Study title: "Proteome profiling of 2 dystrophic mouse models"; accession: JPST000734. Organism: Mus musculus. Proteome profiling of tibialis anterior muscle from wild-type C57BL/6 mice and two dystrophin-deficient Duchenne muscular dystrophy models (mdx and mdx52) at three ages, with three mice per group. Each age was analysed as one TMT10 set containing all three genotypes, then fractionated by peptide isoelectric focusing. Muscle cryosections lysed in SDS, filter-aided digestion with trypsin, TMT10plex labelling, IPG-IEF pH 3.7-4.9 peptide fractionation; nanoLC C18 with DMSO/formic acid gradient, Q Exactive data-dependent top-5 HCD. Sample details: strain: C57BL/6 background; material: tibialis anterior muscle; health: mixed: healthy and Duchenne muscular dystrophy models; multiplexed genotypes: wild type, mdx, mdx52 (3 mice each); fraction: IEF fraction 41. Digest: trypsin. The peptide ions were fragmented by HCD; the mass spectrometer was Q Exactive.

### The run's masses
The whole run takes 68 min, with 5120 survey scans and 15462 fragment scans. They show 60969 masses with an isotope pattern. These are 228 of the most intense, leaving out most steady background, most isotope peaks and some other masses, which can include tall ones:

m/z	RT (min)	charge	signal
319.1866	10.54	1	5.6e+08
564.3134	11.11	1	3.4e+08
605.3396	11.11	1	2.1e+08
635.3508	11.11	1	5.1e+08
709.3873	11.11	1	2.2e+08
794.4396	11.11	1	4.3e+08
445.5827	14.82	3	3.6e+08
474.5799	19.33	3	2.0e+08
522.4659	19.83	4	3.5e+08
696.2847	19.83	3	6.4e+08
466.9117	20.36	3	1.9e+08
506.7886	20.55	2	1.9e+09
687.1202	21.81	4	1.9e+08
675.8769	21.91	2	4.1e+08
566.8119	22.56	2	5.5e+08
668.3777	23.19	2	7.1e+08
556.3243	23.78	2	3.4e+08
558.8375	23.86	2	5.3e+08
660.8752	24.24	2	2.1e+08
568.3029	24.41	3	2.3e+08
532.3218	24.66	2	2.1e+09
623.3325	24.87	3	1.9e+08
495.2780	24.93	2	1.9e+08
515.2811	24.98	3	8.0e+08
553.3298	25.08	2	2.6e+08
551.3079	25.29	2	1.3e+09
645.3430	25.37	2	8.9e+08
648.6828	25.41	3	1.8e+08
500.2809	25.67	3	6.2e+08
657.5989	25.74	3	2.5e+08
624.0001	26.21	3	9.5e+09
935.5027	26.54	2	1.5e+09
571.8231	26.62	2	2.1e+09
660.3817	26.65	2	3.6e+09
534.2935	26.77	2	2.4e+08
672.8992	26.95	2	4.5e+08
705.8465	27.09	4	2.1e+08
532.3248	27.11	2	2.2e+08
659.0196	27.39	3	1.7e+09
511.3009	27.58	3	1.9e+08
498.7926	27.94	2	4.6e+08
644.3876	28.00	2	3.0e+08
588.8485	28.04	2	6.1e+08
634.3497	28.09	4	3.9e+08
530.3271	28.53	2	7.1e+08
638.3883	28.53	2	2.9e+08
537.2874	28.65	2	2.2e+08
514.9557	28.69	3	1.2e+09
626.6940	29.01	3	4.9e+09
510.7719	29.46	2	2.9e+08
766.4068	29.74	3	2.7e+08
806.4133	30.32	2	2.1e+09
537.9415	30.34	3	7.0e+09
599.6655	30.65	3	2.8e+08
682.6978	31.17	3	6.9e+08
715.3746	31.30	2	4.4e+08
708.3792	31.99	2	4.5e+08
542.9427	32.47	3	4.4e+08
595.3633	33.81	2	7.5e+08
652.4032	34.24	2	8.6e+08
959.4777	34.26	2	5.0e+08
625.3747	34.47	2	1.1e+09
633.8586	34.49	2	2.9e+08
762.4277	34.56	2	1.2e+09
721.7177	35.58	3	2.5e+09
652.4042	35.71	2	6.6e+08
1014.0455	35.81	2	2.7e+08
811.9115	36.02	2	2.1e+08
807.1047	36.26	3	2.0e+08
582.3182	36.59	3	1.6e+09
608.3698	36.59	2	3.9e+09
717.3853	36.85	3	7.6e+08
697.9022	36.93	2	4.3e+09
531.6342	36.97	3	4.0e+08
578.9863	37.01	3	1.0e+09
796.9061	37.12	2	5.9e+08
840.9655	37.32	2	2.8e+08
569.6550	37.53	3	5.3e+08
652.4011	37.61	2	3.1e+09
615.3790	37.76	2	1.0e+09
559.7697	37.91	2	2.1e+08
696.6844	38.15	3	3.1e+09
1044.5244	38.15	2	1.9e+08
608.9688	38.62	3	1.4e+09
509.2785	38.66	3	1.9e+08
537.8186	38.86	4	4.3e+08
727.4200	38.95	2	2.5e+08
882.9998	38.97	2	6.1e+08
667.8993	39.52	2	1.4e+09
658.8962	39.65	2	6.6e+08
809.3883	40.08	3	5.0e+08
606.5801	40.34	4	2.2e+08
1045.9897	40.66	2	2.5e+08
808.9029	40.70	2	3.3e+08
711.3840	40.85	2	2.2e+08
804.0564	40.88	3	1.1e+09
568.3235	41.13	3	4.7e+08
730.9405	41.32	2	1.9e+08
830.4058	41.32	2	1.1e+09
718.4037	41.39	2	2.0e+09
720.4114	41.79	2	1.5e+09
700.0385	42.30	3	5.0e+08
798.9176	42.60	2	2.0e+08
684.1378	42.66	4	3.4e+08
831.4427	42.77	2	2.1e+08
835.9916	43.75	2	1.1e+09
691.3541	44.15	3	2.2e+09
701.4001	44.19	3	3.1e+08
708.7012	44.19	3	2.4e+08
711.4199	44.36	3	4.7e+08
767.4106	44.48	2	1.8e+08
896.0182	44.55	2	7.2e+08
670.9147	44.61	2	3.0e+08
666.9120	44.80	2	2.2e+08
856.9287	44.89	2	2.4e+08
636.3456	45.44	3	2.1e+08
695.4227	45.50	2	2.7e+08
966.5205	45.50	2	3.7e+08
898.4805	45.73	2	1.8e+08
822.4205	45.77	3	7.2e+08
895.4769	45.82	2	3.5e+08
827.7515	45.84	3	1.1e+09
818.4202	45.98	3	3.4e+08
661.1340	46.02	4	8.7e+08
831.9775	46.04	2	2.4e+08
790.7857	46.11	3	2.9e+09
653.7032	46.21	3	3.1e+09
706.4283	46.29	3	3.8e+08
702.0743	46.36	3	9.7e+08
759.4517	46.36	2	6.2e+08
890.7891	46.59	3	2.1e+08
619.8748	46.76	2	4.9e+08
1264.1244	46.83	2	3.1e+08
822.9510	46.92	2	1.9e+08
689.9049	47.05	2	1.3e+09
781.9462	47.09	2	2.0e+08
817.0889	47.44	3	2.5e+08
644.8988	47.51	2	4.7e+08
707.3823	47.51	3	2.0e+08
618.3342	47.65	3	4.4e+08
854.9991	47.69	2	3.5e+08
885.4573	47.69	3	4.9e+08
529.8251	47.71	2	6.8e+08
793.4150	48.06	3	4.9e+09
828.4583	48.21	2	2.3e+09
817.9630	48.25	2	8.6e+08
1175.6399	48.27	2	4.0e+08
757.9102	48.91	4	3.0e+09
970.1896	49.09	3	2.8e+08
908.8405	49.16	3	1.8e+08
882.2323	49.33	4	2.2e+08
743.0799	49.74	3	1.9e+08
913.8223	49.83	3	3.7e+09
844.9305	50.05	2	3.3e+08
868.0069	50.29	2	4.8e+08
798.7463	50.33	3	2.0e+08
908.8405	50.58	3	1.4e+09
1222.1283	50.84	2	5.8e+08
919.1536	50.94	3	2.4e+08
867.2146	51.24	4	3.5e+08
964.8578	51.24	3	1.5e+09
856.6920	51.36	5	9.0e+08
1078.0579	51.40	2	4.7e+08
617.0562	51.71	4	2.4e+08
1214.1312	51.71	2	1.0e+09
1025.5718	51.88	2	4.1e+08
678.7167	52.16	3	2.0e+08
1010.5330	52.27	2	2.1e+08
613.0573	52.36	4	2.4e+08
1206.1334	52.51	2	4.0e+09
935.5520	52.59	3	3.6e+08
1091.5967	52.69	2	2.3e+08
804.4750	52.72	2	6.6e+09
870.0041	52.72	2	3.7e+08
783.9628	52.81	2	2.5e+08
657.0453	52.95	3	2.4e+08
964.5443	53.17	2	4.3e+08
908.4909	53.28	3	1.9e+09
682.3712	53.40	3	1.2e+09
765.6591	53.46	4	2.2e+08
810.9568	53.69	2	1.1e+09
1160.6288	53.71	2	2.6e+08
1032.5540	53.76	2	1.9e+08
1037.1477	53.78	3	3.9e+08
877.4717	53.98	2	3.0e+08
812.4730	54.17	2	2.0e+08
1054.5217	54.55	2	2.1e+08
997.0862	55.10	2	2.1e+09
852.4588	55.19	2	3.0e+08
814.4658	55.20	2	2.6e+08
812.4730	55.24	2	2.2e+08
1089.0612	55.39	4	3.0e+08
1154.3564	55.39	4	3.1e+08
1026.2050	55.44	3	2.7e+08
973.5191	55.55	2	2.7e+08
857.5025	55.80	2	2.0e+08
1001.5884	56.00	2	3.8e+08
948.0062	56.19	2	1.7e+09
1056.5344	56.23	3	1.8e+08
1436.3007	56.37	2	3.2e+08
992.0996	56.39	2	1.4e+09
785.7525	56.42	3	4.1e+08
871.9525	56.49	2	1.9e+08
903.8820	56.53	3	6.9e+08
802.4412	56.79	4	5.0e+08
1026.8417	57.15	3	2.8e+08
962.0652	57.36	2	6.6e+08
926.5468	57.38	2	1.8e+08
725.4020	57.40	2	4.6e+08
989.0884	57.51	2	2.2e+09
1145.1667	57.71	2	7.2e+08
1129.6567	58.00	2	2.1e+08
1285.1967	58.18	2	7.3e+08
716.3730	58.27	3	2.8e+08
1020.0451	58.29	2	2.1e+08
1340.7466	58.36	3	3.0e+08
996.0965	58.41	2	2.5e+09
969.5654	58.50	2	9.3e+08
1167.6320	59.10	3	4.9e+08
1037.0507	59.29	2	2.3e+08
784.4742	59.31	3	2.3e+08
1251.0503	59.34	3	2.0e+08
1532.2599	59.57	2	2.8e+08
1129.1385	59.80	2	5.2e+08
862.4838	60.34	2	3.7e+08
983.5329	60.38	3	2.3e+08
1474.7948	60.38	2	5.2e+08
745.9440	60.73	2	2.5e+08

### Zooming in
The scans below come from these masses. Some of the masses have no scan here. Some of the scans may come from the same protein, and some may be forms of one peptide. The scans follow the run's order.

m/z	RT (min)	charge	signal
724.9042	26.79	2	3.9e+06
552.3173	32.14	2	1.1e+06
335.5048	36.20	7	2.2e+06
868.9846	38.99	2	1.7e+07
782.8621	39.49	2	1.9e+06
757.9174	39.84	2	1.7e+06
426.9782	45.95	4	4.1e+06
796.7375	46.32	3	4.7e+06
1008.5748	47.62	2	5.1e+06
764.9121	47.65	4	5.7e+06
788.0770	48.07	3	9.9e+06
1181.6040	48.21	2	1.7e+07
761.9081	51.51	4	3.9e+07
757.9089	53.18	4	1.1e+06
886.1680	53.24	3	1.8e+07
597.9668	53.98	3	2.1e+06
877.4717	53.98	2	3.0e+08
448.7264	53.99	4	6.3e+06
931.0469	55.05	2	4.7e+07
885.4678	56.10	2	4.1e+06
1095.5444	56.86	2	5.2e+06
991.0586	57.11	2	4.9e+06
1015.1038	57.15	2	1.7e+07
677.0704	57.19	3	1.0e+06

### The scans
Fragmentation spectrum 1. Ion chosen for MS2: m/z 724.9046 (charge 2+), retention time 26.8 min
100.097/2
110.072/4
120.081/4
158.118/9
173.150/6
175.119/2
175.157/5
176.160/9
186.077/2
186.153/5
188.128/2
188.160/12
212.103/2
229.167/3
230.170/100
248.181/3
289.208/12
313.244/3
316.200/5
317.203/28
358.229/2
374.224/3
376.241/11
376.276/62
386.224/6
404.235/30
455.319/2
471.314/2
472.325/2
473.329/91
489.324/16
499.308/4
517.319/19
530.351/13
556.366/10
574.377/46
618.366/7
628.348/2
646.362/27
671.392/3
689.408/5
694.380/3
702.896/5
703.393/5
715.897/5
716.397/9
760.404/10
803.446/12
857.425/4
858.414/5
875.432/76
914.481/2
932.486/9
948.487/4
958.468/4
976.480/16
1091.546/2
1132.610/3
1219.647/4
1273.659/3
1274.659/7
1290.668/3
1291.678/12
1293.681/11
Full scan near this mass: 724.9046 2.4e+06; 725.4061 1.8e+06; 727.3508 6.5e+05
Annotated peaks: 376.276 y1, 473.329 y2, 574.377 y3, 689.408 y4, 803.446 y5, 932.486 y6, 1132.610 y8, 317.203 b1, 404.235 b2, 517.319 b3, 646.362 b4, 760.404 b5, 875.432 b6, 976.480 b7, 455.319 y2-H2O, 556.366 y3-H2O, 671.392 y4-H2O, 914.481 y6-H2O, 386.224 b2-H2O, 499.308 b3-H2O, 628.348 b4-H2O, 857.425 b6-H2O, 958.468 b7-H2O, 289.208 a1, 376.241 a2, 489.324 a3, 618.366 a4, 948.487 a7, 715.897 p-H2O++, 716.397 p-NH3++, 230.170 cleaved tag
Top hit: (tmt)-SSLENDTPK(tmt)
Estimated probability: 99%
Protein: Raftlin (Rftn1, Q6A0D4)

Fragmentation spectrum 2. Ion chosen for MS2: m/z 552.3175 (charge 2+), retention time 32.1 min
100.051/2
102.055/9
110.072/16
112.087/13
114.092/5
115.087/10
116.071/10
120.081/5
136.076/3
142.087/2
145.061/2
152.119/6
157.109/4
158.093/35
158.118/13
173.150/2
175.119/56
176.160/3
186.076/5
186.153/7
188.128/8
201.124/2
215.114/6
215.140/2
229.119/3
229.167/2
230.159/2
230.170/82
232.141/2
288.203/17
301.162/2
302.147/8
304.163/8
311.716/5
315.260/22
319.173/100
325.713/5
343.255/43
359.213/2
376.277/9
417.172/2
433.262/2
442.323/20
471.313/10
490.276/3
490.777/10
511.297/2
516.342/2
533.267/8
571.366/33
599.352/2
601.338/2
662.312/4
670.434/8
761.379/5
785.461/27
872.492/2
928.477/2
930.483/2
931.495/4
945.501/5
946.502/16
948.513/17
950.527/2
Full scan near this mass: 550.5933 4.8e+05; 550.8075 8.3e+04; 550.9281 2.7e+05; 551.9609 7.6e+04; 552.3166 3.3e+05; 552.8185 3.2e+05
Annotated peaks: 175.119 y1, 232.141 y2, 319.173 y3, 533.267 y5, 662.312 y6, 761.379 y7, 343.255 b1, 442.323 b2, 571.366 b3, 670.434 b4, 785.461 b5, 872.492 b6, 157.109 y1-H2O, 158.093 y1-NH3, 215.114 y2-NH3, 301.162 y3-H2O, 302.147 y3-NH3, 417.172 y4-NH3, 315.260 a1, 145.061 int SG, 201.124 int VE-CO, 229.119 int VE, 102.055 E immonium, 112.087 R-NH3 immonium, 230.170 cleaved tag
Top hit: (tmt)-LVEVDSGR
Estimated probability: 99%
Protein: Lamin-B1 (Lmnb1, P14733)

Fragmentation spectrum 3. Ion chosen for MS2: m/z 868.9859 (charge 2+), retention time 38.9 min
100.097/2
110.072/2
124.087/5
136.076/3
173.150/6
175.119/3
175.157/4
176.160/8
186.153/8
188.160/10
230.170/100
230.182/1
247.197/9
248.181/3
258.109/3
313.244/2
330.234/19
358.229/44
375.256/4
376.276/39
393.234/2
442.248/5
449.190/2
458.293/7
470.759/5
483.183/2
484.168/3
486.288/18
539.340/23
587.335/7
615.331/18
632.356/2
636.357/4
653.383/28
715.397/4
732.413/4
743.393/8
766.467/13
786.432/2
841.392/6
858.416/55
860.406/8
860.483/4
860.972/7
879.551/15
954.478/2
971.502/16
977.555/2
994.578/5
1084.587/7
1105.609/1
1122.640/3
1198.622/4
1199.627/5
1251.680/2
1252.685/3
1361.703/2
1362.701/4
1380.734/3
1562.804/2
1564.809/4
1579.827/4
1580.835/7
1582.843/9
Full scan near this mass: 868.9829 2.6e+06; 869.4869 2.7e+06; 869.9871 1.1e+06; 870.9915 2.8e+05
Annotated peaks: 376.276 y1, 539.340 y2, 653.383 y3, 766.467 y4, 879.551 y5, 994.578 y6, 1122.640 y7, 1251.680 y8, 358.229 b1, 486.288 b2, 615.331 b3, 743.393 b4, 858.416 b5, 971.502 b6, 1084.587 b7, 1198.622 b8, 1361.703 b9, 636.357 y3-NH3, 977.555 y6-NH3, 1105.609 y7-NH3, 1362.701 y9-NH3, 841.392 b5-NH3, 954.478 b6-NH3, 330.234 a1, 458.293 a2, 587.335 a3, 715.397 a4, 258.109 int QE, 136.076 Y immonium, 230.170 cleaved tag, 1199.627 b8 iso1, 1252.685 y8 iso1
Top hit: (tmt)-QQEQN(deam)IINYK(tmt)
Estimated probability: 99%
Protein: Alpha-actinin-3 (Actn3, O88990)

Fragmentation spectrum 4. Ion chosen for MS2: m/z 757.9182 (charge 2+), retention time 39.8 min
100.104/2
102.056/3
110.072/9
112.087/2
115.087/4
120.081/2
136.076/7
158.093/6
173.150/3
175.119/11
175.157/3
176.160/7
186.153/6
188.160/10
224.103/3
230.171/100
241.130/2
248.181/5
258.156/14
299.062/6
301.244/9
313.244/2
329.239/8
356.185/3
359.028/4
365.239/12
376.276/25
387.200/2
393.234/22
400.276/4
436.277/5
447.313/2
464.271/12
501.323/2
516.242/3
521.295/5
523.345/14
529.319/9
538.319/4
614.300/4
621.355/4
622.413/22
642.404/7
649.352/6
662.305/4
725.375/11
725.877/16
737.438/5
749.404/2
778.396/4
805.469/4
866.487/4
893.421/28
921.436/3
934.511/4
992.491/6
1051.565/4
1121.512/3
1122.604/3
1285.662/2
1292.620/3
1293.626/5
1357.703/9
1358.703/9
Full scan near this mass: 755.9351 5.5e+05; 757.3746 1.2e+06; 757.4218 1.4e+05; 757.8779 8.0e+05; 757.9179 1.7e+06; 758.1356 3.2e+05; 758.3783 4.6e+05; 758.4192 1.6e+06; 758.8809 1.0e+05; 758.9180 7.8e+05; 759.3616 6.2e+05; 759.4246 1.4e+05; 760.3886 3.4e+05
Annotated peaks: 376.276 y1, 523.345 y2, 622.413 y3, 737.438 y4, 866.487 y5, 1051.565 y7, 1122.604 y8, 393.234 b1, 464.271 b2, 521.295 b3, 649.352 b4, 778.396 b5, 893.421 b6, 992.491 b7, 365.239 a1, 436.277 a2, 621.355 a4, 749.404 p-NH3++, 102.056 E immonium, 120.081 F immonium, 136.076 Y immonium, 230.171 cleaved tag
Top hit: (tmt)-YAGQEDVFK(tmt)
Estimated probability: 99%
Protein: Kinesin family member 13B (Kif13b, A0A286YCV9)

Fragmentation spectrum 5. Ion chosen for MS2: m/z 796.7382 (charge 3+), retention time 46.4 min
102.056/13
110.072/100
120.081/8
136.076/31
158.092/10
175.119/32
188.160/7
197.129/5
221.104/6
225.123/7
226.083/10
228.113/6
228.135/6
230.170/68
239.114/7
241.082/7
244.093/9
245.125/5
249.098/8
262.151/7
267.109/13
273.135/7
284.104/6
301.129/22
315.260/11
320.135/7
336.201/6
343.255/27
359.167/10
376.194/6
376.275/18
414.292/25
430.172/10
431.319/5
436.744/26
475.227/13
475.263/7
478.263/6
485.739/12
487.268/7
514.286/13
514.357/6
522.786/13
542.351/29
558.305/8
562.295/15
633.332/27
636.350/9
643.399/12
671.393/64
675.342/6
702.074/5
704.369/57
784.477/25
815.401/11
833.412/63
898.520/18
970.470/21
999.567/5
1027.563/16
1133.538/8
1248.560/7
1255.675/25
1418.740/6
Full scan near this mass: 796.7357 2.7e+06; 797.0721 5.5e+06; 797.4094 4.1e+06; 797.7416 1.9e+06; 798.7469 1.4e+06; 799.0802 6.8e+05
Annotated peaks: 175.119 y1, 262.151 y2, 376.194 y3, 475.263 y4, 562.295 y5, 633.332 y6, 704.369 y7, 833.412 y8, 970.470 y9, 485.739 y9++, 1133.538 y10, 1248.560 y11, 343.255 b1, 414.292 b2, 542.351 b3, 671.393 b4, 784.477 b5, 898.520 b6, 1027.563 b7, 1255.675 b9, 1418.740 b10, 158.092 y1-NH3, 245.125 y2-NH3, 359.167 y3-NH3, 273.135 y5-NH3++, 815.401 y8-H2O, 315.260 a1, 514.357 a3, 643.399 a4, 999.567 a7, 226.083 int NE-H2O, 228.135 int LN, 239.114 int HE-CO, 244.093 int NE, 249.098 int HE-H2O, 267.109 int HE, 301.129 int YH, 430.172 int YHE, 102.056 E immonium, 110.072 H immonium, 136.076 Y immonium, 230.170 cleaved tag
Top hit: (tmt)-LAQELNELDYHEAASVNSR
Estimated probability: 99%
Protein: Alpha-actinin-3 (Actn3, O88990)

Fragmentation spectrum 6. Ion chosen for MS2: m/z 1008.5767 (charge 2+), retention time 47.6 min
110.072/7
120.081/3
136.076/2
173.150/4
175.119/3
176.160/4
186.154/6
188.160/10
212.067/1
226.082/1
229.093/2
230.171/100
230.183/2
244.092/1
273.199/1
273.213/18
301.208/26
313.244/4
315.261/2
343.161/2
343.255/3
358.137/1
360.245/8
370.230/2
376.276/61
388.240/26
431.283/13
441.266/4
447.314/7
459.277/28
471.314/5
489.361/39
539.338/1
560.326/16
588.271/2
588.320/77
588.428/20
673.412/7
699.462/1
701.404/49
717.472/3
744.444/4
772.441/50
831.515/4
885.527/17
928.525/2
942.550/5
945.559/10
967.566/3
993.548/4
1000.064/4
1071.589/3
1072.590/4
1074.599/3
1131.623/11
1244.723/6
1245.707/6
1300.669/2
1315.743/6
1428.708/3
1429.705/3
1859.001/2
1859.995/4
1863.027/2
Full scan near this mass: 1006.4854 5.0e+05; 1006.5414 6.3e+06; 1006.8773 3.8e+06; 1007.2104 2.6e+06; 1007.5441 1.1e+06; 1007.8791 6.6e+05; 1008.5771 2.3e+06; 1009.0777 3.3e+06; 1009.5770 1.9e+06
Annotated peaks: 376.276 y1, 489.361 y2, 588.428 y3, 717.472 y4, 831.515 y5, 945.559 y6, 1074.599 y7, 1131.623 y8, 1315.743 y10, 301.208 b1, 388.240 b2, 459.277 b3, 588.320 b4, 701.404 b5, 772.441 b6, 885.527 b7, 942.550 b8, 1071.589 b9, 1428.708 b12, 699.462 y4-H2O, 928.525 y6-NH3, 370.230 b2-H2O, 441.266 b3-H2O, 273.213 a1, 360.245 a2, 431.283 a3, 560.326 a4, 673.412 a5, 744.444 a6, 1000.064 p-NH3++, 226.082 int EN-H2O, 229.093 int NN, 244.092 int EN, 343.161 int NEV, 358.137 int ENN, 230.171 cleaved tag, 1072.590 b9 iso1, 1429.705 b12 iso1
Top hit: (tmt)-ASAELALGENNEVLK(tmt)
Estimated probability: 99%
Protein: Aspartate aminotransferase, mitochondrial (Got2, P05202)

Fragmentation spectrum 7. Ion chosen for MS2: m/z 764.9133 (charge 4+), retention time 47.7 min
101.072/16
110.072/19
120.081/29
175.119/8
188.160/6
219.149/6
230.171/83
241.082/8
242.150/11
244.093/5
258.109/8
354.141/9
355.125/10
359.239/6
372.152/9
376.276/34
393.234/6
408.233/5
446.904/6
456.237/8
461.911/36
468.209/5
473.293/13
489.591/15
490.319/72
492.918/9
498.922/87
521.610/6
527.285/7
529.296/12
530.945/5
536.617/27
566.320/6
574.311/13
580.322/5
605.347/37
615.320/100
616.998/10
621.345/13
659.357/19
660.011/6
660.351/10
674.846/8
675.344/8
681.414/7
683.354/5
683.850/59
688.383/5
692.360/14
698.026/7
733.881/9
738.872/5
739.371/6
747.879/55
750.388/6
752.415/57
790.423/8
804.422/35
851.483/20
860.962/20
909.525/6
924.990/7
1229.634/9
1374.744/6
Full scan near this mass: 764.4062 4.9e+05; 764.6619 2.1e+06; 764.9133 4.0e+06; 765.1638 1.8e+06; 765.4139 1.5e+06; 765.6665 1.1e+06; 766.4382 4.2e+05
Annotated peaks: none made
Top hit: no confident match

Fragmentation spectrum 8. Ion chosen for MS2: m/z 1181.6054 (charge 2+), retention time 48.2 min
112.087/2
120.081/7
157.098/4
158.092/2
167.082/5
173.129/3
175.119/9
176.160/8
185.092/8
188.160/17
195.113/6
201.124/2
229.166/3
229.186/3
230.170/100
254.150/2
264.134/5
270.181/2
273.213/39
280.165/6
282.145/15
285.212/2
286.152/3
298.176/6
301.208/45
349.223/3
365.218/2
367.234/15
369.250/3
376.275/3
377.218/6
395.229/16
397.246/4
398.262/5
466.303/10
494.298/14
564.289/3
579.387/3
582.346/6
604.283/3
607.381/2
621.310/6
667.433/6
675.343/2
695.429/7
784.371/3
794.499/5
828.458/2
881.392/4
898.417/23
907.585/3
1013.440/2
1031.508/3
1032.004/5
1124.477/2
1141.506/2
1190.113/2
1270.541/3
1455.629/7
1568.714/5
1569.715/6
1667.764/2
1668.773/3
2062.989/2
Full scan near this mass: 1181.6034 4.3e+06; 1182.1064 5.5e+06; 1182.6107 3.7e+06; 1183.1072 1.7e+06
Annotated peaks: 175.119 y1, 564.289 y5, 621.310 y6, 784.371 y7, 898.417 y8, 1013.440 y9, 1141.506 y10, 1270.541 y11, 1455.629 y13, 1568.714 y14, 1667.764 y15, 1031.508 y19++, 301.208 b1, 398.262 b2, 582.346 b4, 695.429 b5, 794.499 b6, 907.585 b7, 158.092 y1-NH3, 286.152 y2-NH3, 604.283 y6-NH3, 881.392 y8-NH3, 1124.477 y10-NH3, 273.213 a1, 667.433 a5, 264.134 int PPS-H2O, 270.181 int VLG, 280.165 int PSI-H2O, 282.145 int PPS, 298.176 int PSI, 395.229 int PPSI, 397.246 int PSIV, 494.298 int PPSIV, 607.381 int PPSIVL, 112.087 R-NH3 immonium, 120.081 F immonium, 230.170 cleaved tag, 1032.004 y19++ iso1, 1569.715 y14 iso1, 1668.773 y15 iso1
Top hit: (tmt)-APPSIVLGQEQDNYGGGFQR
Estimated probability: 99%
Protein: Serum amyloid P-component (Apcs, P12246)

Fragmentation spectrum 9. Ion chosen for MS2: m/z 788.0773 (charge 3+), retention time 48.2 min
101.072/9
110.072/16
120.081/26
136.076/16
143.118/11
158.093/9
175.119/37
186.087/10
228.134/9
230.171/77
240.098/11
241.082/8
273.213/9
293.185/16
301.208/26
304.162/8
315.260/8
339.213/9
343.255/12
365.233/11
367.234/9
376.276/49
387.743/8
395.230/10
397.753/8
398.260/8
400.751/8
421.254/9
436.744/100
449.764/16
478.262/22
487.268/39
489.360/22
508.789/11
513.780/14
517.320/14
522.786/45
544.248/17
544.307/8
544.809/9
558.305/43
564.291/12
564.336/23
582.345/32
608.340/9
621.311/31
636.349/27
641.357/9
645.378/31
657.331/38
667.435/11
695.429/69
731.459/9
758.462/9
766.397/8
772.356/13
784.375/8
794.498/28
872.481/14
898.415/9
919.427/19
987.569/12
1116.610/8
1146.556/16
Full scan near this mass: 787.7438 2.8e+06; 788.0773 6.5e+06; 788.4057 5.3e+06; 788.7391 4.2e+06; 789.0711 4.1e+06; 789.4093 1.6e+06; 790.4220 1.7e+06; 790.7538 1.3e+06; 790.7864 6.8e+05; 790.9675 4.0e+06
Same neutral mass as scan 8, in a different charge state and at about the same time. Shared peaks include that scan's b4, b5, b6, y1, y5, y6, y7 and y8.
Annotated peaks: 175.119 y1, 564.291 y5, 621.311 y6, 784.375 y7, 898.415 y8, 301.208 b1, 398.260 b2, 582.345 b4, 695.429 b5, 794.498 b6, 158.093 y1-NH3, 564.336 b4-H2O, 273.213 a1, 667.435 a5, 395.230 int PPSI, 101.072 Q immonium, 120.081 F immonium, 136.076 Y immonium, 230.171 cleaved tag
Top hit: (tmt)-APPSIVLGQEQDNYGGGFQR
Estimated probability: 90%
Protein: Serum amyloid P-component (Apcs, P12246)

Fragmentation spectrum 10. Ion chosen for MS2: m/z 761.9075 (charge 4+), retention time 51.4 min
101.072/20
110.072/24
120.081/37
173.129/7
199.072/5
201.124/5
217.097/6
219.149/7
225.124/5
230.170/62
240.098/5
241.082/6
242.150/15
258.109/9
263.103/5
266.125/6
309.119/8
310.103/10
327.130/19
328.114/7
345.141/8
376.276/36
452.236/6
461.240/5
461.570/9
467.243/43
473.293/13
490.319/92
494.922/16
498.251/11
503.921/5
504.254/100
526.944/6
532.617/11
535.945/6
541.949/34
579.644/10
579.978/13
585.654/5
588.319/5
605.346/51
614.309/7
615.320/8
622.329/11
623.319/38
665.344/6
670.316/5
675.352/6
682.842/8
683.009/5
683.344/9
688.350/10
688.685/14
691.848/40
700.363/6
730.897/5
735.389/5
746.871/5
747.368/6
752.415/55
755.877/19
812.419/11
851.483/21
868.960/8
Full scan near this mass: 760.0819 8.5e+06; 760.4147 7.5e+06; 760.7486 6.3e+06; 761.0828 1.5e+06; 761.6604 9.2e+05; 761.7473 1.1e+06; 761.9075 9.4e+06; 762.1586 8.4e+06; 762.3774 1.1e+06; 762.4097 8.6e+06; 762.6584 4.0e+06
Annotated peaks: none made
Top hit: none found

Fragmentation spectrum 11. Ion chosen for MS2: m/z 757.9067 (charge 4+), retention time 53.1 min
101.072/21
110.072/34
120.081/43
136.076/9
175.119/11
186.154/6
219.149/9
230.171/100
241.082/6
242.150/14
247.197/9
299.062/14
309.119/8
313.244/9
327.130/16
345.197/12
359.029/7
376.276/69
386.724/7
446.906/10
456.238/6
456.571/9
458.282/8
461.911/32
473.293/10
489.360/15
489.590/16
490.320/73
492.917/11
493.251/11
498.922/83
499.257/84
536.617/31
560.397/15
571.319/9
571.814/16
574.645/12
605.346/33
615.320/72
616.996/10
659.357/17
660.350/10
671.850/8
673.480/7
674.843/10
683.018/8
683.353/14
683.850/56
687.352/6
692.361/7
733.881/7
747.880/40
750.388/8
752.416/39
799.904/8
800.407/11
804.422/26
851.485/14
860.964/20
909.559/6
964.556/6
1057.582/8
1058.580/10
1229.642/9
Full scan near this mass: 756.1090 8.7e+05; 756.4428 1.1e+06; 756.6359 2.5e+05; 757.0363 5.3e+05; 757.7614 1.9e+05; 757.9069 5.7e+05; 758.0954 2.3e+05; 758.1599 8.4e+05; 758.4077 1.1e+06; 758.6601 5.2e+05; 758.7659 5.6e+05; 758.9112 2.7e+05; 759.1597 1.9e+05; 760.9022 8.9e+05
Annotated peaks: 376.276 y1, 490.320 y2, 605.346 y3, 752.416 y4, 851.485 y5, 659.357 b4, 1057.582 b7, 1229.642 b9, 615.320 b9++, 683.850 b10++, 456.238 b10+++, 747.880 b11++, 498.922 b11+++, 804.422 b12++, 536.617 b12+++, 860.964 b13++, 616.996 b14+++, 473.293 y2-NH3, 674.843 b10-H2O++, 242.150 int QL, 101.072 Q immonium, 110.072 H immonium, 120.081 F immonium, 230.171 cleaved tag, 456.571 b10+++ iso1, 499.257 b11+++ iso1, 1058.580 b7 iso1
Top hit: (tmt)-SNIDRLEGDHQLLQESLVFDNK(tmt)
Estimated probability: 99%
Protein: Alpha-actinin-3 (Actn3, O88990)

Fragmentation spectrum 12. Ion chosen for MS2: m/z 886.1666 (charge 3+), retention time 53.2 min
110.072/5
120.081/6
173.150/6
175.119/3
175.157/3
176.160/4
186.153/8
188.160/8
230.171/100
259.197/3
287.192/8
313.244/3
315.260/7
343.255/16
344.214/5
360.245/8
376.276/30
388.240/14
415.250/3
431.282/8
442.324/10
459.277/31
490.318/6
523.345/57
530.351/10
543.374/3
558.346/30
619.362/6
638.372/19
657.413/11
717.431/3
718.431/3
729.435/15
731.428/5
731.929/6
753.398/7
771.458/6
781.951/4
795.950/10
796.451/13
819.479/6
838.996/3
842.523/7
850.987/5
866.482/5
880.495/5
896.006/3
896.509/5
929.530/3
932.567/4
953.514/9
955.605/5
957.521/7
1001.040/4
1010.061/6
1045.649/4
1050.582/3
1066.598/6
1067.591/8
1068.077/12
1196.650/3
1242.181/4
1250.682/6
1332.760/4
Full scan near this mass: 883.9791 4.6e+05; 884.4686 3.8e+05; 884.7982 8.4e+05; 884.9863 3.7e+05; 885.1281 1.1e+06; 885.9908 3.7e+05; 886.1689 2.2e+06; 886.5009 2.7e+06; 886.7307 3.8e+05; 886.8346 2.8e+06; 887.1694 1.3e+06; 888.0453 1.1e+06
Annotated peaks: 376.276 y1, 523.345 y2, 638.372 y3, 753.398 y4, 866.482 y5, 953.514 y6, 1066.598 y7, 287.192 b1, 388.240 b2, 459.277 b3, 558.346 b4, 657.413 b5, 771.458 b6, 957.521 b8, 731.428 b10++, 795.950 b11++, 896.006 b13++, 1010.061 b15++, 259.197 a1, 360.245 a2, 431.282 a3, 530.351 a4, 929.530 a8, 880.495 p-NH3+++, 120.081 F immonium, 230.171 cleaved tag, 731.929 b10++ iso1, 796.451 b11++ iso1, 896.509 b13++ iso1
Top hit: (tmt)-GTAVVNGEFK(tmt)ELSLDDFK(tmt)
Estimated probability: 99%
Protein: Thioredoxin-dependent peroxide reductase, mitochondrial (Prdx3, P20108)

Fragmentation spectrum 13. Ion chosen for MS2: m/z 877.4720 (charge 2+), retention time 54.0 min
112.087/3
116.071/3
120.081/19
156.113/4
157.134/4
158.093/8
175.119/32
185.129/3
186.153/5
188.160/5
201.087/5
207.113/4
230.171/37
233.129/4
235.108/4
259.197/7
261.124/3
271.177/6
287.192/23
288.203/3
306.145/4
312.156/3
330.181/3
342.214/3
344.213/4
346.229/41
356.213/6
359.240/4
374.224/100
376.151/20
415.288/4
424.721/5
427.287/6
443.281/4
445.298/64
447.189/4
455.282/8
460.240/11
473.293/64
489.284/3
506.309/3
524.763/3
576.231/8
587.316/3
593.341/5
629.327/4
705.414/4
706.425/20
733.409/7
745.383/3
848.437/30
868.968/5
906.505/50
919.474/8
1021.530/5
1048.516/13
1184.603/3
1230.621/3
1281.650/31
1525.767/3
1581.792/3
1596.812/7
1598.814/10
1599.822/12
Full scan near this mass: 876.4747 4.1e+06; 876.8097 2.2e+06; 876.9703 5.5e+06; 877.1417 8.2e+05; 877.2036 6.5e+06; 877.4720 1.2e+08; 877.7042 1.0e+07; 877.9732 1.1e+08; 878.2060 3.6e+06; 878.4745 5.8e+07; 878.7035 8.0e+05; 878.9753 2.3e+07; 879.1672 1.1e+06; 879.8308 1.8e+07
Annotated peaks: 175.119 y1, 288.203 y2, 359.240 y3, 506.309 y4, 593.341 y5, 706.425 y6, 906.505 y8, 1021.530 y9, 1184.603 y10, 1281.650 y11, 287.192 b1, 374.224 b2, 473.293 b3, 733.409 b5, 848.437 b6, 919.474 b7, 1048.516 b8, 158.093 y1-NH3, 271.177 y2-NH3, 342.214 y3-NH3, 489.284 y4-NH3, 356.213 b2-H2O, 455.282 b3-H2O, 1230.621 b10-H2O, 259.197 a1, 346.229 a2, 445.298 a3, 705.414 a5, 157.134 int AL-CO, 185.129 int AL, 201.087 int AE, 207.113 int SF-CO, 233.129 int PY-CO, 235.108 int SF, 261.124 int PY, 306.145 int SFA, 376.151 int PYD, 447.189 int PYDA, 576.231 int PYDAE, 112.087 R-NH3 immonium, 120.081 F immonium, 230.171 cleaved tag
Top hit: (tmt)-GSVPYDAELSFALR
Estimated probability: 99%
Protein: Alpha-1-syntrophin (Snta1, Q61234)

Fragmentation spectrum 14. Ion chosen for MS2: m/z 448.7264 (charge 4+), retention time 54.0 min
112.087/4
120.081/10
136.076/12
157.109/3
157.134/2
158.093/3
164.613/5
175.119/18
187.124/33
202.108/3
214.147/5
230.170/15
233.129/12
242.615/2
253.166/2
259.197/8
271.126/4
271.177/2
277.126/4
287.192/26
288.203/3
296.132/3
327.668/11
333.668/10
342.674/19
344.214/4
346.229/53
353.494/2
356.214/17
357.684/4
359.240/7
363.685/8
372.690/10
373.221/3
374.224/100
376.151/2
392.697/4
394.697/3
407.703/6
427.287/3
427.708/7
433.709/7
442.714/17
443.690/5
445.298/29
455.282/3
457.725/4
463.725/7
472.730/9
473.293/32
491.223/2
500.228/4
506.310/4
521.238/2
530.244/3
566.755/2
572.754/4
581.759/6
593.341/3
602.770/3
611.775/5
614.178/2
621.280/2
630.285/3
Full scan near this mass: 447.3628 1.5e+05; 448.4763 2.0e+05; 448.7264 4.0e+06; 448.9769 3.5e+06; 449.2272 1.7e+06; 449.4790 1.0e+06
Against scan 13, this peptide measures about 37.95 Da heavier. The peaks in common include that scan's b1, b2, b3, y1, y2, y3, y4 and y5.
Annotated peaks: 175.119 y1, 288.203 y2, 359.240 y3, 506.310 y4, 593.341 y5, 472.730 y8++, 530.244 y9++, 611.775 y10++, 287.192 b1, 374.224 b2, 473.293 b3, 157.109 y1-H2O, 158.093 y1-NH3, 271.177 y2-NH3, 463.725 y8-H2O++, 521.238 y9-H2O++, 602.770 y10-H2O++, 356.214 b2-H2O, 455.282 b3-H2O, 259.197 a1, 346.229 a2, 445.298 a3, 376.151 int PYD, 614.178 int PYDAE(ca), 112.087 R-NH3 immonium, 120.081 F immonium, 136.076 Y immonium, 230.170 cleaved tag
Top hit: (tmt)-GSVPYDAELSFALR + a calcium ion in place of two protons (+37.947 Da) (site open)
Estimated probability: 90%
Protein: Alpha-1-syntrophin (Snta1, Q61234)

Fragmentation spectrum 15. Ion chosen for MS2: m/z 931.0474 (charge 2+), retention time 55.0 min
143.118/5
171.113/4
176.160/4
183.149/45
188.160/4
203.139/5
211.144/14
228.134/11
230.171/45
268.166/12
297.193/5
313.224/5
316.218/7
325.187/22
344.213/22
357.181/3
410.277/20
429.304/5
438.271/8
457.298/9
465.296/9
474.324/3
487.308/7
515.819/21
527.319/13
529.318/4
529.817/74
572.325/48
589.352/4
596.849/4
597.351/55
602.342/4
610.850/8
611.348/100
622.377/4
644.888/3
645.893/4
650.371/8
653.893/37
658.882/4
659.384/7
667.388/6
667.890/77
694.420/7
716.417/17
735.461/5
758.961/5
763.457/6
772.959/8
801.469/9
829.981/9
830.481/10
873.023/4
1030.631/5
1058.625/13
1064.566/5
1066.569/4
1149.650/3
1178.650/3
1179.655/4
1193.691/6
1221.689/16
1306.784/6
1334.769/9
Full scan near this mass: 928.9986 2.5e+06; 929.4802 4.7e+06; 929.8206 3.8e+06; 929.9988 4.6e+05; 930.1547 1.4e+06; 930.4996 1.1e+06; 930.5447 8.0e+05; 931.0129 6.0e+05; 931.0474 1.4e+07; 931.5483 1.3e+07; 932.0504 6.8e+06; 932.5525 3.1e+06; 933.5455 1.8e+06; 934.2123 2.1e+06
Annotated peaks: 203.139 y2, 527.319 y6, 344.213 b1, 457.298 b2, 572.325 b3, 1058.625 b5, 1221.689 b6, 611.348 b6++, 1334.769 b7, 667.890 b7++, 716.417 b8++, 772.959 b9++, 801.469 b10++, 829.981 b11++, 602.342 b6-H2O++, 658.882 b7-H2O++, 316.218 a1, 429.304 a2, 1030.631 a5, 1193.691 a6, 1306.784 a7, 143.118 int IG-CO, 171.113 int IG, 183.149 int LP-CO, 211.144 int LP, 228.134 int IGG, 268.166 int PIG, 325.187 int PIGG, 438.271 int PIGGL, 487.308 int K(tmt)E, 650.371 int K(tmt)EY, 763.457 int K(tmt)EYL, 230.171 cleaved tag, 659.384 b7-H2O++ iso1, 830.481 b11++ iso1
Top hit: (tmt)-NLDK(tmt)EYLPIGGLA
Estimated probability: 99%
Protein: Aspartate aminotransferase, mitochondrial (Got2, P05202)

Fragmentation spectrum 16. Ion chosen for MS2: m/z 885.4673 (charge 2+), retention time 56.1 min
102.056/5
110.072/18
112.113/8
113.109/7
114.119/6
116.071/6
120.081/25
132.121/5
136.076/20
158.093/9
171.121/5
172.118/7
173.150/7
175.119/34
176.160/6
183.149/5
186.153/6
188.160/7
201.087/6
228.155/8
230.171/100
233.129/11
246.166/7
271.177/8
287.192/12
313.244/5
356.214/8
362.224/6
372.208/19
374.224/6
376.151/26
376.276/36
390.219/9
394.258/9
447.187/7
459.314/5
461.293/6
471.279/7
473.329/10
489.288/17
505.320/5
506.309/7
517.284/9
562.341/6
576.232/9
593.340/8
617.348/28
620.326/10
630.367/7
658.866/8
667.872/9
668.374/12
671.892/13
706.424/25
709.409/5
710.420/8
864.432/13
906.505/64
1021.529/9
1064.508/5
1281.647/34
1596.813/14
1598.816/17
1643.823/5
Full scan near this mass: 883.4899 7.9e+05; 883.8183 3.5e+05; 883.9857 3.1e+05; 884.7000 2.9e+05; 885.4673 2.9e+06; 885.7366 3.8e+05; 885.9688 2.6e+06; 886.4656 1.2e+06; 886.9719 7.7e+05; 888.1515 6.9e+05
Annotated peaks: none made
Top hit: no peptide assigned

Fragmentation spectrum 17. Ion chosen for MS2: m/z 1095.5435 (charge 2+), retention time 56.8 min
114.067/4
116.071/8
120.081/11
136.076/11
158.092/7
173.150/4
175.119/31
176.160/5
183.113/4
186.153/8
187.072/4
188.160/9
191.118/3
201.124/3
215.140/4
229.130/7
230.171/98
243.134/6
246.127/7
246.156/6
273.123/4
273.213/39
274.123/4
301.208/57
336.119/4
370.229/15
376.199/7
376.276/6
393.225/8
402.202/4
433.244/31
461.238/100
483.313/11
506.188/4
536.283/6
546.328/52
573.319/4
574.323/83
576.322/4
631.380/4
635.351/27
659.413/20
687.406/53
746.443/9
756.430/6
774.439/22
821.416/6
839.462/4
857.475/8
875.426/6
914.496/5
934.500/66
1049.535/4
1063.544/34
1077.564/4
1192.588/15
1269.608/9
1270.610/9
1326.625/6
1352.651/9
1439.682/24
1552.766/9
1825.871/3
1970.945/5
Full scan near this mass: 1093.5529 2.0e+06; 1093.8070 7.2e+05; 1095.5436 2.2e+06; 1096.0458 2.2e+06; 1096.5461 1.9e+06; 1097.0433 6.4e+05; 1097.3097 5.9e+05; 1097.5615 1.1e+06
Annotated peaks: 175.119 y1, 246.156 y2, 393.225 y3, 536.283 y4, 635.351 y5, 821.416 y7, 934.500 y8, 1049.535 y9, 1269.608 y11, 301.208 b1, 461.238 b2, 574.323 b3, 687.406 b4, 774.439 b5, 158.092 y1-NH3, 229.130 y2-NH3, 376.199 y3-NH3, 1352.651 y12-CH4SO, 1439.682 y13-CH4SO, 1552.766 y14-CH4SO, 1825.871 y16-CH4SO, 756.430 b5-H2O, 857.475 b6-CH4SO, 914.496 b7-CH4SO, 1077.564 b8-CH4SO, 1192.588 b9-CH4SO, 273.213 a1, 433.244 a2, 546.328 a3, 659.413 a4, 746.443 a5, 1063.544 p-CH4SO++, 183.113 int IS-H2O, 187.072 int GE, 201.124 int IS, 215.140 int VE(me)-CO, 243.134 int VE(me), 246.127 int C(cam)L-CO, 274.123 int C(cam)L, 336.119 int GYD, 120.081 F immonium, 136.076 Y immonium, 230.171 cleaved tag, 1270.610 y11 iso1
Top hit: (tmt)-AC(cam)LISM(ox)GYDLGEVE(me)FAR
Estimated probability: 90%
Protein: Alpha-actinin-3 (Actn3, O88990)

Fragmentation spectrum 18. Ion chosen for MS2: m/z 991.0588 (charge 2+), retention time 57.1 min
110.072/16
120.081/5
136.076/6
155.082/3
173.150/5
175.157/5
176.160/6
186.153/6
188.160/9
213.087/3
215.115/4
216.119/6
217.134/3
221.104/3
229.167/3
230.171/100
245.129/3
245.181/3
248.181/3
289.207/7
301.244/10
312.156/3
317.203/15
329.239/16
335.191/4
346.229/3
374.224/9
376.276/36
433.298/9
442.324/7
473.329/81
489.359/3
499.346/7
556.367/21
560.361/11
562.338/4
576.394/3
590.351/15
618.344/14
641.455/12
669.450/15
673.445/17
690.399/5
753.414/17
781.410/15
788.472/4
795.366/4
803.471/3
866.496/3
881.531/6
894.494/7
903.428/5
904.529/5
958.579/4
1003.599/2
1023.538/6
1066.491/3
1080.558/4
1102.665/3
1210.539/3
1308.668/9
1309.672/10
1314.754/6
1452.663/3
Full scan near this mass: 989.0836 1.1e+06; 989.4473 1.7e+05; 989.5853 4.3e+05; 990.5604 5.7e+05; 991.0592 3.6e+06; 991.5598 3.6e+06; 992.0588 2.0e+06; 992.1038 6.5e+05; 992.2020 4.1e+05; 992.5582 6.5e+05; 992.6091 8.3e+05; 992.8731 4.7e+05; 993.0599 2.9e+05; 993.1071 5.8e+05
Annotated peaks: 376.276 y1, 473.329 y2, 560.361 y3, 673.445 y4, 788.472 y5, 958.579 y7, 317.203 b1, 374.224 b2, 618.344 b4, 781.410 b5, 894.494 b6, 1023.538 b7, 1080.558 b8, 1308.668 b10, 289.207 a1, 346.229 a2, 590.351 a4, 753.414 a5, 866.496 a6, 120.081 F immonium, 136.076 Y immonium, 230.171 cleaved tag, 1309.672 b10 iso1
Top hit: (tmt)-SGPFYLEGLDLSPK(tmt)
Estimated probability: 99%
Protein: Atrial natriuretic peptide receptor 2 (Npr2, Q6VVW5)

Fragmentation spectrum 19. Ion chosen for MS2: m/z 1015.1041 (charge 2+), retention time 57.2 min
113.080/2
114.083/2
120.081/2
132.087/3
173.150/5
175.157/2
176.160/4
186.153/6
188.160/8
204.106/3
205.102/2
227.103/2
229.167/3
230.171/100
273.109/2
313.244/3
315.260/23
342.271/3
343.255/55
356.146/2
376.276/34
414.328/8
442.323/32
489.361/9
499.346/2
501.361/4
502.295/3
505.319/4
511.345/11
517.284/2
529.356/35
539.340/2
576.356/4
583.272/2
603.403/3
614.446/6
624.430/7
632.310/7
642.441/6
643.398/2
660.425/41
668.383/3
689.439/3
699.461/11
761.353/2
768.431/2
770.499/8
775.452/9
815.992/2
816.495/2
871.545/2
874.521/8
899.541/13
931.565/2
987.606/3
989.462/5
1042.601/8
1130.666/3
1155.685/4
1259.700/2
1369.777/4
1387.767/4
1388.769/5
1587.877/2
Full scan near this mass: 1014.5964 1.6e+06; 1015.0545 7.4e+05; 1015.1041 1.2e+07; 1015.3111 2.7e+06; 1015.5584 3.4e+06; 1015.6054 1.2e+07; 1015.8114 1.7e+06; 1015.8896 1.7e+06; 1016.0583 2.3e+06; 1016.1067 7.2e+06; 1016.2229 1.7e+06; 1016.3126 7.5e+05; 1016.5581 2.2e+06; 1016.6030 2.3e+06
Annotated peaks: 376.276 y1, 489.361 y2, 603.403 y3, 660.425 y4, 775.452 y5, 874.521 y6, 987.606 y7, 1130.666 y8, 1259.700 y9, 1387.767 y11, 1587.877 y13, 343.255 b1, 442.323 b2, 529.356 b3, 642.441 b4, 699.461 b5, 770.499 b6, 899.541 b7, 1042.601 b8, 1155.685 b9, 1369.777 b11, 643.398 y4-NH3, 511.345 b3-H2O, 624.430 b4-H2O, 315.260 a1, 414.328 a2, 501.361 a3, 614.446 a4, 871.545 a7, 273.109 int EE(me), 230.171 cleaved tag, 1388.769 y11 iso1
Top hit: (tmt)-LVSIGAEE(me)IVDGNLK(tmt)
Estimated probability: 90%
Protein: Alpha-actinin-3 (Actn3, O88990)

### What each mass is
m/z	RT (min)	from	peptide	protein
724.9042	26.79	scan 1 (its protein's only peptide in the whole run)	(tmt)-SSLENDTPK(tmt)	Rftn1 (rests on one peptide)
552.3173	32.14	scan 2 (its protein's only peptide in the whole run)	(tmt)-LVEVDSGR	Lmnb1 (rests on one peptide)
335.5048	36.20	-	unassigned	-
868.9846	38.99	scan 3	(tmt)-QQEQN(deam)IINYK(tmt)	Actn3
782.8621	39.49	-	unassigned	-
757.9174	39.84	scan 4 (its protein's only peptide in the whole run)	(tmt)-YAGQEDVFK(tmt)	Kif13b (rests on one peptide)
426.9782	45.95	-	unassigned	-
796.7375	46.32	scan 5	(tmt)-LAQELNELDYHEAASVNSR	Actn3
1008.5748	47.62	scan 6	(tmt)-ASAELALGENNEVLK(tmt)	Got2
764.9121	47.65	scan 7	unassigned	-
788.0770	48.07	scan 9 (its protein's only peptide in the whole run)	(tmt)-APPSIVLGQEQDNYGGGFQR	Apcs (rests on one peptide)
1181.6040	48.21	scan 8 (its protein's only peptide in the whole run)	(tmt)-APPSIVLGQEQDNYGGGFQR	Apcs (rests on one peptide)
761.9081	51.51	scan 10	unassigned	-
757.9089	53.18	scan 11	(tmt)-SNIDRLEGDHQLLQESLVFDNK(tmt)	Actn3
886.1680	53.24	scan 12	(tmt)-GTAVVNGEFK(tmt)ELSLDDFK(tmt)	Prdx3
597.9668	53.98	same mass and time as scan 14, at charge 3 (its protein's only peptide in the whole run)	(tmt)-GSVPYDAELSFALR with a calcium ion in place of two protons (+37.947 Da); the site is not settled	Snta1 (rests on one peptide)
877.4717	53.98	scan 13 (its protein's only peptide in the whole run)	(tmt)-GSVPYDAELSFALR	Snta1 (rests on one peptide)
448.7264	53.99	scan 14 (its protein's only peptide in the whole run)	(tmt)-GSVPYDAELSFALR plus a calcium ion in place of two protons (+37.947 Da), site not determined	Snta1 (rests on one peptide)
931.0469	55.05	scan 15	(tmt)-NLDK(tmt)EYLPIGGLA	Got2
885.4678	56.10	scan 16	unassigned	-
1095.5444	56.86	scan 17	(tmt)-AC(cam)LISM(ox)GYDLGEVE(me)FAR	Actn3
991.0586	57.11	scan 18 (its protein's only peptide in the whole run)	(tmt)-SGPFYLEGLDLSPK(tmt)	Npr2 (rests on one peptide)
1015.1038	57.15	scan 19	(tmt)-LVSIGAEE(me)IVDGNLK(tmt)	Actn3
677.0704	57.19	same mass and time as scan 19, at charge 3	(tmt)-LVSIGAEE(me)IVDGNLK(tmt)	Actn3

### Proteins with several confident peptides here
- Scans 3, 5, 11, 17 and 19: 5 peptides of Alpha-actinin-3 (Actn3, O88990). These scans cover residues 120-134, 470-488, 686-717 and 786-802 of its 900 residues.
- Scans 6 and 15: 2 peptides of Aspartate aminotransferase, mitochondrial (Got2, P05202). These scans cover residues 91-103 and 108-122 of its 430 residues.